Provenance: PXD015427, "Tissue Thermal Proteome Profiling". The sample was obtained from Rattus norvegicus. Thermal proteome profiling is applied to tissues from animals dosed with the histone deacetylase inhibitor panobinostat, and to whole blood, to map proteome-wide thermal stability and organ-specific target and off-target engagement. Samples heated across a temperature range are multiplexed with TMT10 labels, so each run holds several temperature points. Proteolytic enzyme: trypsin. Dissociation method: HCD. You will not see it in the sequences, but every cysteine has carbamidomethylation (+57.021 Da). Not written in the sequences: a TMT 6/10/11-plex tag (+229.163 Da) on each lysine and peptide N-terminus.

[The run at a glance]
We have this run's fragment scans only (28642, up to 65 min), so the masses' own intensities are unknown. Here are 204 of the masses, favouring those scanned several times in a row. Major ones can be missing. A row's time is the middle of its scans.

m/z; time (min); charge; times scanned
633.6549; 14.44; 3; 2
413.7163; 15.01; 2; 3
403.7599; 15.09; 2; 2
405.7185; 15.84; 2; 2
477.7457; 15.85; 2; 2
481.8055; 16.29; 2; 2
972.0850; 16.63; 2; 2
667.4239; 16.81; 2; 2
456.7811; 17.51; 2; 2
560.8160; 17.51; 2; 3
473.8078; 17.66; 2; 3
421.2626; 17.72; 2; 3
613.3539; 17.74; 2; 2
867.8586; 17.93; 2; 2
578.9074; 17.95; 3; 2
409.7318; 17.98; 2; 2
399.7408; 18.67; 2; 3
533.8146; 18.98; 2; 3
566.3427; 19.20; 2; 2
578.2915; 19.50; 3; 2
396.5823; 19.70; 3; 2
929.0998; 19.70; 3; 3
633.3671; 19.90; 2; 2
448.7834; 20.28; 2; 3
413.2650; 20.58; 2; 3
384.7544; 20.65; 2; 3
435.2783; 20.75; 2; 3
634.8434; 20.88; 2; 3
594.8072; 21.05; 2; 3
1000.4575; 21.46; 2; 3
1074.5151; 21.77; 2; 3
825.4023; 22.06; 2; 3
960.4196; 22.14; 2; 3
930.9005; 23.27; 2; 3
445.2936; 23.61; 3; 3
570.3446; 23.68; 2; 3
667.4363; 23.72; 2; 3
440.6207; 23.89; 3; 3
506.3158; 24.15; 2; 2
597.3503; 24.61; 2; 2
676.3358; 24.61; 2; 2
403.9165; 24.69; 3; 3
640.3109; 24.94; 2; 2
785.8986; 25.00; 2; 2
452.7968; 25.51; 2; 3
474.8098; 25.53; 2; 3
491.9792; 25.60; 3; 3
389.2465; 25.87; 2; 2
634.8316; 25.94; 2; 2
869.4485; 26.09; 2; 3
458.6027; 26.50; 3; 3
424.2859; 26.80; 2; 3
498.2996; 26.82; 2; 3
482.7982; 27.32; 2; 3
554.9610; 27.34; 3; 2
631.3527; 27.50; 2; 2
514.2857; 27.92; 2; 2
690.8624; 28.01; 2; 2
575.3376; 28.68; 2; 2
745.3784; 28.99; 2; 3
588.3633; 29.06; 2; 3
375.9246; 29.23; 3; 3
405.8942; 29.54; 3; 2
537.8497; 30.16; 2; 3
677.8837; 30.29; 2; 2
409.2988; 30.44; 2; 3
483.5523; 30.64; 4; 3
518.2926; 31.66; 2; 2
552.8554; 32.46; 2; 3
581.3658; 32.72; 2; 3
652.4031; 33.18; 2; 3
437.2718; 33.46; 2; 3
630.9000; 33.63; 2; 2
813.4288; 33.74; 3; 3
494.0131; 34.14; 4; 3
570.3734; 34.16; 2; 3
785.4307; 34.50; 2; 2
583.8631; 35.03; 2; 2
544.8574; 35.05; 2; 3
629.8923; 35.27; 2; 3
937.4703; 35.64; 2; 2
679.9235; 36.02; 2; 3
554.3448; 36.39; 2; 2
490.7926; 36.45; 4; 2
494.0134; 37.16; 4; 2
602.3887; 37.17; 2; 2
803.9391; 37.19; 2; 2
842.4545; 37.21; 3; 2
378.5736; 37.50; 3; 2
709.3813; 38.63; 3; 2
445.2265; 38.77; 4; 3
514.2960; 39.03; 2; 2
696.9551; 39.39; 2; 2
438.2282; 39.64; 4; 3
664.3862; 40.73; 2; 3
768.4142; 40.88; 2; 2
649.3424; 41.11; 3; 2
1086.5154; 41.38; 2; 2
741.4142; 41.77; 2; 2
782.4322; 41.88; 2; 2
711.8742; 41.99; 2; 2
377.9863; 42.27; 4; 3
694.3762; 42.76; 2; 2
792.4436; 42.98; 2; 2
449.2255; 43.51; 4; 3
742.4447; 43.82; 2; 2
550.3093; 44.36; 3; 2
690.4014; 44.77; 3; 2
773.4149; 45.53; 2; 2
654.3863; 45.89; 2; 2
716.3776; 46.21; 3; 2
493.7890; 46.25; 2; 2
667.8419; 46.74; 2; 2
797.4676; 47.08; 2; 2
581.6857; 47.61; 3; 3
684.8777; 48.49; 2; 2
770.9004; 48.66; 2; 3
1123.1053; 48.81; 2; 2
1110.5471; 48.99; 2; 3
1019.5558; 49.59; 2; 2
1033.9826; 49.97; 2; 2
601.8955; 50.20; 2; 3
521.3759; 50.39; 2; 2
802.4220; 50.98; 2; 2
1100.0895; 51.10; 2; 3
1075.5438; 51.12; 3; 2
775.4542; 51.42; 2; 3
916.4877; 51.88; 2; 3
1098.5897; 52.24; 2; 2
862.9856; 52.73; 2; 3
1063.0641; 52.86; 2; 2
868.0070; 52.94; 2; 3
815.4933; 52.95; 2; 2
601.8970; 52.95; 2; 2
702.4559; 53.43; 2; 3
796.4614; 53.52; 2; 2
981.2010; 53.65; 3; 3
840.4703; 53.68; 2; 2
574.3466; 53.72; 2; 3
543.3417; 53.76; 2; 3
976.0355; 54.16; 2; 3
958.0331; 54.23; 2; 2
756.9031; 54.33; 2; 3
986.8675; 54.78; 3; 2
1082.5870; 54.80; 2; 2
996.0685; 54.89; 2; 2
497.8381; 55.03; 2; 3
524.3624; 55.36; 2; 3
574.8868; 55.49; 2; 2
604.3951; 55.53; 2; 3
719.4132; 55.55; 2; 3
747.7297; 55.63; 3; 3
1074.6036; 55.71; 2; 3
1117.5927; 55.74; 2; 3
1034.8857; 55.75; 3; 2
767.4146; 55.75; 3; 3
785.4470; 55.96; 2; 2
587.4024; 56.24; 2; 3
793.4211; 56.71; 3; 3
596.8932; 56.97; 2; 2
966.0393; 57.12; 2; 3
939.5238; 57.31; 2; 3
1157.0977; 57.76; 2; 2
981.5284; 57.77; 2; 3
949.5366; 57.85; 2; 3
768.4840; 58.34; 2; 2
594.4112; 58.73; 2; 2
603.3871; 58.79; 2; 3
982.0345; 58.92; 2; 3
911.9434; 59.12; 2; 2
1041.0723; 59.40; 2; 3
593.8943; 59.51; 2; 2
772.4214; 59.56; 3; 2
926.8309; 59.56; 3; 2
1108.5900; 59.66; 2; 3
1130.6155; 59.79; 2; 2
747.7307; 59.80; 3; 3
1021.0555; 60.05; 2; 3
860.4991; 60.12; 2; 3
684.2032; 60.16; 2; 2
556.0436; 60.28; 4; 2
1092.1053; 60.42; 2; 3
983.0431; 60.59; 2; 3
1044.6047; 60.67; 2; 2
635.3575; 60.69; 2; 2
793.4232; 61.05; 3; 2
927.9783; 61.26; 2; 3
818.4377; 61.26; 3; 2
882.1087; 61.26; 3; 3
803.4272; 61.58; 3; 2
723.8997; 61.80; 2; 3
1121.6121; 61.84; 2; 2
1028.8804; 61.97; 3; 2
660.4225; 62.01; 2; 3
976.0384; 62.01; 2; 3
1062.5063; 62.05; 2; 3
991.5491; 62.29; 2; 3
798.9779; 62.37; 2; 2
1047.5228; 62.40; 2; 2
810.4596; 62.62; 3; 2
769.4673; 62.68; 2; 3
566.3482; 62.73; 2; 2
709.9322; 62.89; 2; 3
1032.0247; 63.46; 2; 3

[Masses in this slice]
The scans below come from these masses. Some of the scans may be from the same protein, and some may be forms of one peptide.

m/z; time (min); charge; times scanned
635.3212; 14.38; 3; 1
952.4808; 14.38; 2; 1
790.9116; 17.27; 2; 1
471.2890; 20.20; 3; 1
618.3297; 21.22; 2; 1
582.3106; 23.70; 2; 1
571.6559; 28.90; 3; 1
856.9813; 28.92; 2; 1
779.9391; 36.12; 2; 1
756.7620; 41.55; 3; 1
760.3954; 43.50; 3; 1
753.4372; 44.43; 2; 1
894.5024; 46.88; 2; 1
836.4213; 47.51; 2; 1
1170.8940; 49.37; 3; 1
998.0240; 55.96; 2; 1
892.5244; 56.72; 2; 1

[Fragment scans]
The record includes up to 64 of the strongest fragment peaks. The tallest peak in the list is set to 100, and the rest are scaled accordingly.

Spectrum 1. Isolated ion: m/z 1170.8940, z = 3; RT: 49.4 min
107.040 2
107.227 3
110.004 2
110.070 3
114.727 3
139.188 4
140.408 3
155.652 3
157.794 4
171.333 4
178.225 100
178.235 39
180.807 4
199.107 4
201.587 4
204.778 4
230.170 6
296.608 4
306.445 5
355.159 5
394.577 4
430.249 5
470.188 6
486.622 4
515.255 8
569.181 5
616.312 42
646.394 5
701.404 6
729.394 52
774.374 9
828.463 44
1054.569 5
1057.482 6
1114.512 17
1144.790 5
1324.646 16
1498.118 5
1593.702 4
Annotated peaks: 515.255 -> y4, 774.374 -> y7, 1057.482 -> y10, 1114.512 -> y11, 1324.646 -> y13, 430.249 -> b2, 616.312 -> b4, 729.394 -> b5, 828.463 -> b6, 1054.569 -> b8, 701.404 -> a5, 199.107 -> int. TP, 355.159 -> int. PEQ, 470.188 -> int. PEQD, 230.170 -> cleaved tag
Match: AEGELVPEPEQDFGGDSVTPLGPGEGTTPENR, 0.90
From: Protein kintoun (Dnaaf2, Q5FVL7)

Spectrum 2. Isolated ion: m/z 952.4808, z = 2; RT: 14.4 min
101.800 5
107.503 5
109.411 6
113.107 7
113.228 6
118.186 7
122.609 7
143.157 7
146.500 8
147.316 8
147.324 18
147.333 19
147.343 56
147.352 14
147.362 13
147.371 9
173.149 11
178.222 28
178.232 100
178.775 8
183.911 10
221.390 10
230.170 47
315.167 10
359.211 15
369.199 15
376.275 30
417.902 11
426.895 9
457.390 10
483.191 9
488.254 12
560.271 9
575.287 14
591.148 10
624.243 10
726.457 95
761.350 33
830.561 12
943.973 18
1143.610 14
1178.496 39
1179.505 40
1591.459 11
Annotated peaks: 376.275 -> y1, 726.457 -> y4, 1143.610 -> y9, 359.211 -> b1, 488.254 -> b2, 575.287 -> b3, 761.350 -> b5, 1178.496 -> b10, 943.973 -> precursor-NH3^2, 230.170 -> cleaved tag, 1179.505 -> b10 iso1
Match: EESADSSGADHGRK, 0.90
From: Protein kintoun (Dnaaf2, Q5FVL7)

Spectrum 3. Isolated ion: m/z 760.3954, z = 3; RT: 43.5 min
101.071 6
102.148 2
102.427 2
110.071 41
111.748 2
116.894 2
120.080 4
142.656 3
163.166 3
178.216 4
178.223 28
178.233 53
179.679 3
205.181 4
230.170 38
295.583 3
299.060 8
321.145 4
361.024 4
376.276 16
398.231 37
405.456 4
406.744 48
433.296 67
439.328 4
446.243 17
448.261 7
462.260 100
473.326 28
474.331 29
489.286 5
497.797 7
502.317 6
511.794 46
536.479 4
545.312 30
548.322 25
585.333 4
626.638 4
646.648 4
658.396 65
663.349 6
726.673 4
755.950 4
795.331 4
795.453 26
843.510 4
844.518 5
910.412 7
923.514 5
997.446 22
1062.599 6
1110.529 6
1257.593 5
Annotated peaks: 376.276 -> y1, 433.296 -> y2, 548.322 -> y3, 663.349 -> y4, 910.412 -> y6, 997.446 -> y7, 1110.529 -> y8, 1257.593 -> y9, 446.243 -> b2, 545.312 -> b3, 658.396 -> b4, 795.453 -> b5, 398.231 -> b5^2, 923.514 -> b6, 462.260 -> b6^2, 511.794 -> b7^2, 585.333 -> b8^2, 101.071 -> Imm-Q, 110.071 -> Imm-H, 120.080 -> Imm-F, 230.170 -> cleaved tag
Match: SEVLHQVFISSCDN[Deamidated]GK, 0.99
From: N-acetylgalactosaminyltransferase 7 (Galnt7, Q9R0C5)

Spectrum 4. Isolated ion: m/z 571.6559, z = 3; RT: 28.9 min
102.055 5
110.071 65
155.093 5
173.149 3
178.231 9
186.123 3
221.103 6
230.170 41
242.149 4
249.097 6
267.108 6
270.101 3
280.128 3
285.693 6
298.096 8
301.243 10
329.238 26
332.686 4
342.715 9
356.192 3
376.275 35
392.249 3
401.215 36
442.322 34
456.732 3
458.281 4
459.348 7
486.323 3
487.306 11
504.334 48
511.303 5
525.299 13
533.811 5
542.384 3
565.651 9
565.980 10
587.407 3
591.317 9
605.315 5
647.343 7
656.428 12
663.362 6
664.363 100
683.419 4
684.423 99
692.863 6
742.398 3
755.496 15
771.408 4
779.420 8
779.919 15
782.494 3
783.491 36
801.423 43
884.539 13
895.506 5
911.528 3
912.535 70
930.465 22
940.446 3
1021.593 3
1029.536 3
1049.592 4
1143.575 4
Annotated peaks: 376.275 -> y1, 504.334 -> y2, 664.363 -> y3, 332.686 -> y3^2, 801.423 -> y4, 401.215 -> y4^2, 930.465 -> y5, 1029.536 -> y6, 1143.575 -> y7, 692.863 -> y9^2, 329.238 -> b1, 442.322 -> b2, 684.423 -> b4, 783.491 -> b5, 912.535 -> b6, 1049.592 -> b7, 525.299 -> b7^2, 605.315 -> b8^2, 486.323 -> y2-H2O, 487.306 -> y2-NH3, 647.343 -> y3-NH3, 456.732 -> y5-H2O^2, 895.506 -> b6-NH3, 301.243 -> a1, 542.384 -> a3, 656.428 -> a4, 755.496 -> a5, 884.539 -> a6, 1021.593 -> a7, 565.651 -> precursor-H2O^3, 565.980 -> precursor-NH3^3, 242.149 -> int. LQ, 249.097 -> int. EH-H2O, 267.108 -> int. EH, 270.101 -> int. HC-CO, 298.096 -> int. HC, 356.192 -> int. LQN, 102.055 -> Imm-E, 110.071 -> Imm-H, 230.170 -> cleaved tag
Match: VLQNVEHCQK, 0.99
From: Bq135360 (Saal1, Q7TP01)

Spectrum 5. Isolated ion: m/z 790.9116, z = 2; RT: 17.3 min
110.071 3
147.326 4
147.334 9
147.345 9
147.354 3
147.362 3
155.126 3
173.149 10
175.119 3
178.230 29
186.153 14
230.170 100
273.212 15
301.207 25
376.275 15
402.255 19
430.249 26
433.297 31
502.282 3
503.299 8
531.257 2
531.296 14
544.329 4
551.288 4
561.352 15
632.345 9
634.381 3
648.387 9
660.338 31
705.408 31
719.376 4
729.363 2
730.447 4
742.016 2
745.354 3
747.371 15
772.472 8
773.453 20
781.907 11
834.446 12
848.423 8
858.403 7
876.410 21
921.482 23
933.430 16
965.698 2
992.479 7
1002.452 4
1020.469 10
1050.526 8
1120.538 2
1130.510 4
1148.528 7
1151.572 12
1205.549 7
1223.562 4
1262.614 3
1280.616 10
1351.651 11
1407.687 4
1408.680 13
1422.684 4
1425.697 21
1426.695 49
Annotated peaks: 376.275 -> y1, 433.297 -> y2, 561.352 -> y3, 648.387 -> y4, 705.408 -> y5, 834.446 -> y6, 921.482 -> y7, 1050.526 -> y8, 1151.572 -> y9, 1280.616 -> y10, 301.207 -> b1, 430.249 -> b2, 531.296 -> b3, 660.338 -> b4, 747.371 -> b5, 876.410 -> b6, 933.430 -> b7, 1020.469 -> b8, 1148.528 -> b9, 1205.549 -> b10, 544.329 -> y3-NH3, 1262.614 -> y10-H2O, 729.363 -> b5-H2O, 858.403 -> b6-H2O, 1002.452 -> b8-H2O, 1130.510 -> b9-H2O, 273.212 -> a1, 402.255 -> a2, 503.299 -> a3, 632.345 -> a4, 719.376 -> a5, 848.423 -> a6, 781.907 -> precursor-H2O^2, 230.170 -> cleaved tag
Match: AETESEGSQGK, 0.99
From: Similar to formin (Predicted), isoform CRA_b (RGD1306349_predicted, A6HP63)

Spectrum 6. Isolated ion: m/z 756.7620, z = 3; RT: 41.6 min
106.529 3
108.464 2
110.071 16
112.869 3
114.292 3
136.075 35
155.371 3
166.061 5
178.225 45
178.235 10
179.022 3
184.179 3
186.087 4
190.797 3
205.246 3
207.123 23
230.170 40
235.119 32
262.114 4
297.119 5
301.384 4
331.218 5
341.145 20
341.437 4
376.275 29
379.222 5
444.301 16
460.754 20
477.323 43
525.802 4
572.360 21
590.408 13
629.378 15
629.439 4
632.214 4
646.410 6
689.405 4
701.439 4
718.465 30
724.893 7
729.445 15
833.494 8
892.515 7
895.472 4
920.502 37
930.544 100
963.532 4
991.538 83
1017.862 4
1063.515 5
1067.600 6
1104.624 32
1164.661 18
Annotated peaks: 376.275 -> y1, 477.323 -> y2, 590.408 -> y3, 718.465 -> y4, 833.494 -> y5, 930.544 -> y6, 1067.600 -> y7, 1164.661 -> y8, 331.218 -> b1, 444.301 -> b2, 572.360 -> b3, 629.378 -> b4, 920.502 -> b6, 991.538 -> b7, 1104.624 -> b8, 701.439 -> y4-NH3, 186.087 -> int. QG, 207.123 -> int. PH-CO, 235.119 -> int. PH, 341.145 -> int. PDQ, 110.071 -> Imm-H, 136.075 -> Imm-Y, 230.170 -> cleaved tag
Match: TIQGQYAIPHPDQLTK, 0.99
From: Poly(rC) binding protein 3 (Pcbp3, A0ABK0LBV7)

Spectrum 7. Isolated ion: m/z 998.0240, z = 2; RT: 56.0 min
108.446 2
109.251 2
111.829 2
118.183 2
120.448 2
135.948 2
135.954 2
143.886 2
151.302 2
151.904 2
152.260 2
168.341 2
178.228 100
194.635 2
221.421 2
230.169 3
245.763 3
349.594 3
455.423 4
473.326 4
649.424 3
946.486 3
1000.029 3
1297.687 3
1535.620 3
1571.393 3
Annotated peaks: -
Match: no reliable match

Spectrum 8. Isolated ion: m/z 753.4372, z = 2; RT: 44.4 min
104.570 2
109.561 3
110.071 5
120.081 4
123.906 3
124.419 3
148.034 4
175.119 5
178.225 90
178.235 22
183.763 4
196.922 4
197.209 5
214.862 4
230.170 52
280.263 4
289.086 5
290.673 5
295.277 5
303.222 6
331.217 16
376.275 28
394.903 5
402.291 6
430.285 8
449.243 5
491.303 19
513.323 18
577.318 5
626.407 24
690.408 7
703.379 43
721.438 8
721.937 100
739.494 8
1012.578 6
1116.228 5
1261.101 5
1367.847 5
Annotated peaks: 376.275 -> y1, 491.303 -> y2, 703.379 -> y4, 331.217 -> b1, 430.285 -> b2, 577.318 -> b3, 690.408 -> b4, 1012.578 -> y7-CH4SO, 513.323 -> b3-CH4SO, 626.407 -> b4-CH4SO, 739.494 -> b5-CH4SO, 303.222 -> a1, 402.291 -> a2, 721.438 -> precursor-CH4SO^2, 230.170 -> cleaved tag
Match: TVM[Oxidation]LIPDDK, 0.99
From: BRCA2 and CDKN1A interacting protein (Bccip, D3ZB65)

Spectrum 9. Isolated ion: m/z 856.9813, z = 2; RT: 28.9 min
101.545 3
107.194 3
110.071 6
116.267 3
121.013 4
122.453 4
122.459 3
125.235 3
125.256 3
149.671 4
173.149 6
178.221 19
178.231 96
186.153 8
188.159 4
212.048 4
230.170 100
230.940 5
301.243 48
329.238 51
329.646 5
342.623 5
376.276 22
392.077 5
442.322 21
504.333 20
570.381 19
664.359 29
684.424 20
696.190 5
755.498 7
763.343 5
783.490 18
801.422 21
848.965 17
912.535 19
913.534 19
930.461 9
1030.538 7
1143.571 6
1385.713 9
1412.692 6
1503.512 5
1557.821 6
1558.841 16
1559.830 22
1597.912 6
The same neutral mass as scan 4, in a different charge state and at about the same time. The peaks in common include scan 4's b5, b6, y1, y2, y3, y4, y5 and y7.
Annotated peaks: 376.276 -> y1, 504.333 -> y2, 664.359 -> y3, 801.422 -> y4, 930.461 -> y5, 1143.571 -> y7, 329.238 -> b1, 442.322 -> b2, 570.381 -> b3, 684.424 -> b4, 783.490 -> b5, 912.535 -> b6, 301.243 -> a1, 755.498 -> a5, 110.071 -> Imm-H, 230.170 -> cleaved tag, 913.534 -> b6 iso1
Match: VLQNVEHCQK, 0.99
From: Bq135360 (Saal1, Q7TP01)

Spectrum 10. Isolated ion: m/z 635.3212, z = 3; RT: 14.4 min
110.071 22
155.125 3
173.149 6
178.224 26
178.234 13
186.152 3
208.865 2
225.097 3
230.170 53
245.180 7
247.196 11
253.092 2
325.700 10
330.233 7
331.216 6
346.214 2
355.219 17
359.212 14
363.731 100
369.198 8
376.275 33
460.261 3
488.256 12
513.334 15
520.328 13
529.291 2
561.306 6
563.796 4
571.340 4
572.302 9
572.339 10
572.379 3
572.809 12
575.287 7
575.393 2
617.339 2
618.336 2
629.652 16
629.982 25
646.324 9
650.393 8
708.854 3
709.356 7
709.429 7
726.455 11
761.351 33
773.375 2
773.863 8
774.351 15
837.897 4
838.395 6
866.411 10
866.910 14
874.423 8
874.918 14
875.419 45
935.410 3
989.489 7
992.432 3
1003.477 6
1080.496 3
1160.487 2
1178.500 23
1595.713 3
The same neutral mass as scan 2, in a different charge state and at about the same time. Shared peaks include that scan's b1, b2, b3, b5, b10, y1 and y4.
Annotated peaks: 376.275 -> y1, 726.455 -> y4, 363.731 -> y4^2, 572.302 -> y9^2, 708.854 -> y12^2, 773.375 -> y13^2, 359.212 -> b1, 488.256 -> b2, 575.287 -> b3, 646.324 -> b4, 761.351 -> b5, 935.410 -> b7, 992.432 -> b8, 1178.500 -> b10, 709.429 -> y4-NH3, 355.219 -> y4-NH3^2, 563.796 -> y9-NH3^2, 1160.487 -> b10-H2O, 331.216 -> a1, 460.261 -> a2, 225.097 -> int. DH-CO, 253.092 -> int. DH, 110.071 -> Imm-H, 230.170 -> cleaved tag, 572.809 -> y9^2 iso1
Match: EESADSSGADHGRK, 0.99
From: Protein kintoun (Dnaaf2, Q5FVL7)

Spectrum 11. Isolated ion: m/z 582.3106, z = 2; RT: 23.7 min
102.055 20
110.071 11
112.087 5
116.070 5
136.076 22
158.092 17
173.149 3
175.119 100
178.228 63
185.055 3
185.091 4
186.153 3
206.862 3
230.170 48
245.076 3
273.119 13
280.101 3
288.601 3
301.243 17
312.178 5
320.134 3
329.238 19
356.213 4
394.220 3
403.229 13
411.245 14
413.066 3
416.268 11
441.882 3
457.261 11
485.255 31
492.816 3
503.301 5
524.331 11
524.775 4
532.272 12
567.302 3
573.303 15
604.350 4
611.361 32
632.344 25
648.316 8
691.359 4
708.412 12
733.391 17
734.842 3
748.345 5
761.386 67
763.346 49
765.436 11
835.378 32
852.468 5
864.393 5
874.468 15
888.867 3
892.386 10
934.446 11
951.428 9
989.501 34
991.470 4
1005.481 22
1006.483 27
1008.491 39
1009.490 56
Annotated peaks: 175.119 -> y1, 403.229 -> y3, 532.272 -> y4, 748.345 -> y6, 835.378 -> y7, 329.238 -> b1, 416.268 -> b2, 503.301 -> b3, 632.344 -> b4, 761.386 -> b5, 874.468 -> b6, 989.501 -> b7, 158.092 -> y1-NH3, 273.119 -> y2-NH3, 301.243 -> a1, 604.350 -> a4, 733.391 -> a5, 573.303 -> precursor-H2O^2, 102.055 -> Imm-E, 112.087 -> Imm-R-NH3, 230.170 -> cleaved tag
Match: VSSEELDR, 0.99
From: Autophagy-related protein 101 (Atg101, Q6AY69)
Another precursor seems to contribute: QEYDESGPSIVHR [z=3] - 312.178 -> y2, 411.245 -> y3, 524.331 -> y4, 611.361 -> y5, 708.412 -> y6, 765.436 -> y7, 852.468 -> y8

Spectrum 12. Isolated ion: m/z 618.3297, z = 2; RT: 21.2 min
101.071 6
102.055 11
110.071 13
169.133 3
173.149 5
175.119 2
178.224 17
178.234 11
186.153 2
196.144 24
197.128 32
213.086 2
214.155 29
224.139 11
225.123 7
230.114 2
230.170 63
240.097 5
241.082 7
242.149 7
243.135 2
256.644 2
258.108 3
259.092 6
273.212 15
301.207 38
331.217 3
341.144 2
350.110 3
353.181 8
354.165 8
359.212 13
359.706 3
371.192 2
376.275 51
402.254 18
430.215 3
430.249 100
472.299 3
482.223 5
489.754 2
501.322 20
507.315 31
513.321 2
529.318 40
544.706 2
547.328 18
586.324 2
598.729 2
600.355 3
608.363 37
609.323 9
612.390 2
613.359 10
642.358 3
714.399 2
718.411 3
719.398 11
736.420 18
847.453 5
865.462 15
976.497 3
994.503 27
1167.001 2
Annotated peaks: -
Match: no confident match

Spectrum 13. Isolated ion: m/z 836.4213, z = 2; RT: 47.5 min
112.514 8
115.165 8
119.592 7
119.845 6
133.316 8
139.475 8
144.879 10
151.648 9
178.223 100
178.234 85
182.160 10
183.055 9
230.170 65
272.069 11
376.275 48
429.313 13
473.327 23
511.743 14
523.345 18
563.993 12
Annotated peaks: -
Match: no reliable match

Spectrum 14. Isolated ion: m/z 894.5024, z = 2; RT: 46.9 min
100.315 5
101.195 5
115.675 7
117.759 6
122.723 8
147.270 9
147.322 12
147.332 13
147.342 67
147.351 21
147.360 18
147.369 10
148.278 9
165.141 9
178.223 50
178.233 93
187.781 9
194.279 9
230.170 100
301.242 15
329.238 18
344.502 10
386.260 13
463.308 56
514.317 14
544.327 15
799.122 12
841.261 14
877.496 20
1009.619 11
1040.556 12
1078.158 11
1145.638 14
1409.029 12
Annotated peaks: 463.308 -> y2, 329.238 -> b1, 386.260 -> b2, 514.317 -> b3, 877.496 -> b6, 1040.556 -> b7, 301.242 -> a1, 230.170 -> cleaved tag
Match: VGQYSLYIGN[Deamidated]SK, 0.90
From: Serum amyloid P-component (Apcs, P23680)

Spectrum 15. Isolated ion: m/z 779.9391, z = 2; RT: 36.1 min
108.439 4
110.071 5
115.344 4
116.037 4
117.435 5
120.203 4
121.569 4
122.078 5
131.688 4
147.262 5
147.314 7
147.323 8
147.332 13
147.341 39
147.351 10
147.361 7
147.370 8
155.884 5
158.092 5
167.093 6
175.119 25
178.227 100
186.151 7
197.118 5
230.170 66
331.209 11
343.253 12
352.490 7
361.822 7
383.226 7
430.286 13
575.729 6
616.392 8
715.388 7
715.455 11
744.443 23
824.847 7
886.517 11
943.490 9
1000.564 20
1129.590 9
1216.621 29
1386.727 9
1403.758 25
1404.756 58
Annotated peaks: 175.119 -> y1, 331.209 -> y3, 943.490 -> y9, 1129.590 -> y11, 1216.621 -> y12, 343.253 -> b1, 430.286 -> b2, 616.392 -> b4, 744.443 -> b5, 886.517 -> b7, 1000.564 -> b8, 158.092 -> y1-NH3, 230.170 -> cleaved tag
Match: LSSVQAANVEVGR, 0.99
From: Microtubule-actin crosslinking factor 1 (Macf1, A0A8I6AAP8)

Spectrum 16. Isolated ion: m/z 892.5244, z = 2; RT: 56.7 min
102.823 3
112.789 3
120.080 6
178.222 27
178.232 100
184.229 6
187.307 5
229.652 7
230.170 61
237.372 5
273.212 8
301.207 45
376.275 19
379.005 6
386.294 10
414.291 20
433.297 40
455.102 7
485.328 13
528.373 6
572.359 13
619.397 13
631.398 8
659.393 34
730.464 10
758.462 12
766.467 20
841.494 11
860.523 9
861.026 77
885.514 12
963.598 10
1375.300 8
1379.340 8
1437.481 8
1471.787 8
Annotated peaks: 376.275 -> y1, 433.297 -> y2, 619.397 -> y4, 766.467 -> y5, 301.207 -> b1, 414.291 -> b2, 485.328 -> b3, 572.359 -> b4, 659.393 -> b5, 758.462 -> b6, 841.494 -> b7-CH4SO, 273.212 -> a1, 386.294 -> a2, 631.398 -> a5, 730.464 -> a6, 860.523 -> precursor-CH4SO^2, 120.080 -> Imm-F, 230.170 -> cleaved tag
Match: ALASSVM[Oxidation]IFSVGK, 0.99
From: Cytochrome P450 1B1 (Cyp1b1, Q64678)

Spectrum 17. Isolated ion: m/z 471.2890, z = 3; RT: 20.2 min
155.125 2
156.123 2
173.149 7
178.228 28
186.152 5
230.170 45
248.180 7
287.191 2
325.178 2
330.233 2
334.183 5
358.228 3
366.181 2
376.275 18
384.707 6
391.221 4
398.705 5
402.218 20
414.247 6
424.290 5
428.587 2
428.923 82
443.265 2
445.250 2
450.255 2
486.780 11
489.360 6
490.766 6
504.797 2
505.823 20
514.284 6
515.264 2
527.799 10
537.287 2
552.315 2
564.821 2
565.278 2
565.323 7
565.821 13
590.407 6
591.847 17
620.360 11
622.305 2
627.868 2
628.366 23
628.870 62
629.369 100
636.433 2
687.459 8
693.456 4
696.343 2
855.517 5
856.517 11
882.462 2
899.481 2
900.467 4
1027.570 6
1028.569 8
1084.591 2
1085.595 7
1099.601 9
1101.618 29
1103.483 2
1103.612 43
Annotated peaks: 376.275 -> y1, 424.290 -> y4^2, 505.823 -> y5^2, 287.191 -> b1, 402.218 -> b2, 565.278 -> b3, 622.305 -> b4, 537.287 -> a3, 230.170 -> cleaved tag
Match: GDYGGKK, 0.90
From: 1-phosphatidylinositol 4,5-bisphosphate phosphodiesterase gamma-1 (Plcg1, P10686)

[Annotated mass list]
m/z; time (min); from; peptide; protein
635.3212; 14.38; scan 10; EESADSSGADHGRK; Dnaaf2
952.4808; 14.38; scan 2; EESADSSGADHGRK; Dnaaf2
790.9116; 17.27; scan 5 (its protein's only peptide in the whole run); AETESEGSQGK; Similar to formin (Predicted), isoform CRA_b (A6HP63) (rests on one peptide)
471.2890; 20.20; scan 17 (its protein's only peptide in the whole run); GDYGGKK; Plcg1 (rests on one peptide)
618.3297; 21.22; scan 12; no label; -
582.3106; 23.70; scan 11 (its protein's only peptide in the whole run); VSSEELDR; Atg101 (rests on one peptide)
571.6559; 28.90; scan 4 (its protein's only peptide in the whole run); VLQNVEHCQK; Saal1 (rests on one peptide)
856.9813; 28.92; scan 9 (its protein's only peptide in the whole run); VLQNVEHCQK; Saal1 (rests on one peptide)
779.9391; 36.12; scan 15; LSSVQAANVEVGR; Macf1
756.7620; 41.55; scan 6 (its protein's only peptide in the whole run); TIQGQYAIPHPDQLTK; Pcbp3 (rests on one peptide)
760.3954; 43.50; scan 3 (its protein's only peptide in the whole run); SEVLHQVFISSCDN[Deamidated]GK; Galnt7 (rests on one peptide)
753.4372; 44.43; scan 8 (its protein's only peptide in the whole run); TVM[Oxidation]LIPDDK; Bccip (rests on one peptide)
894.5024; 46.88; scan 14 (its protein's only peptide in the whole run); VGQYSLYIGN[Deamidated]SK; Apcs (rests on one peptide)
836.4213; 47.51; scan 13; no label; -
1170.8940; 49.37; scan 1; AEGELVPEPEQDFGGDSVTPLGPGEGTTPENR; Dnaaf2
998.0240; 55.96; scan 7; no label; -
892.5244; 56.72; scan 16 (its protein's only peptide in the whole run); ALASSVM[Oxidation]IFSVGK; Cyp1b1 (rests on one peptide)

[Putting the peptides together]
- Scans 1, 2 and 10: 2 peptides of Protein kintoun (Dnaaf2, Q5FVL7). These scans cover residues 389-402 and 415-446 of its 817 residues.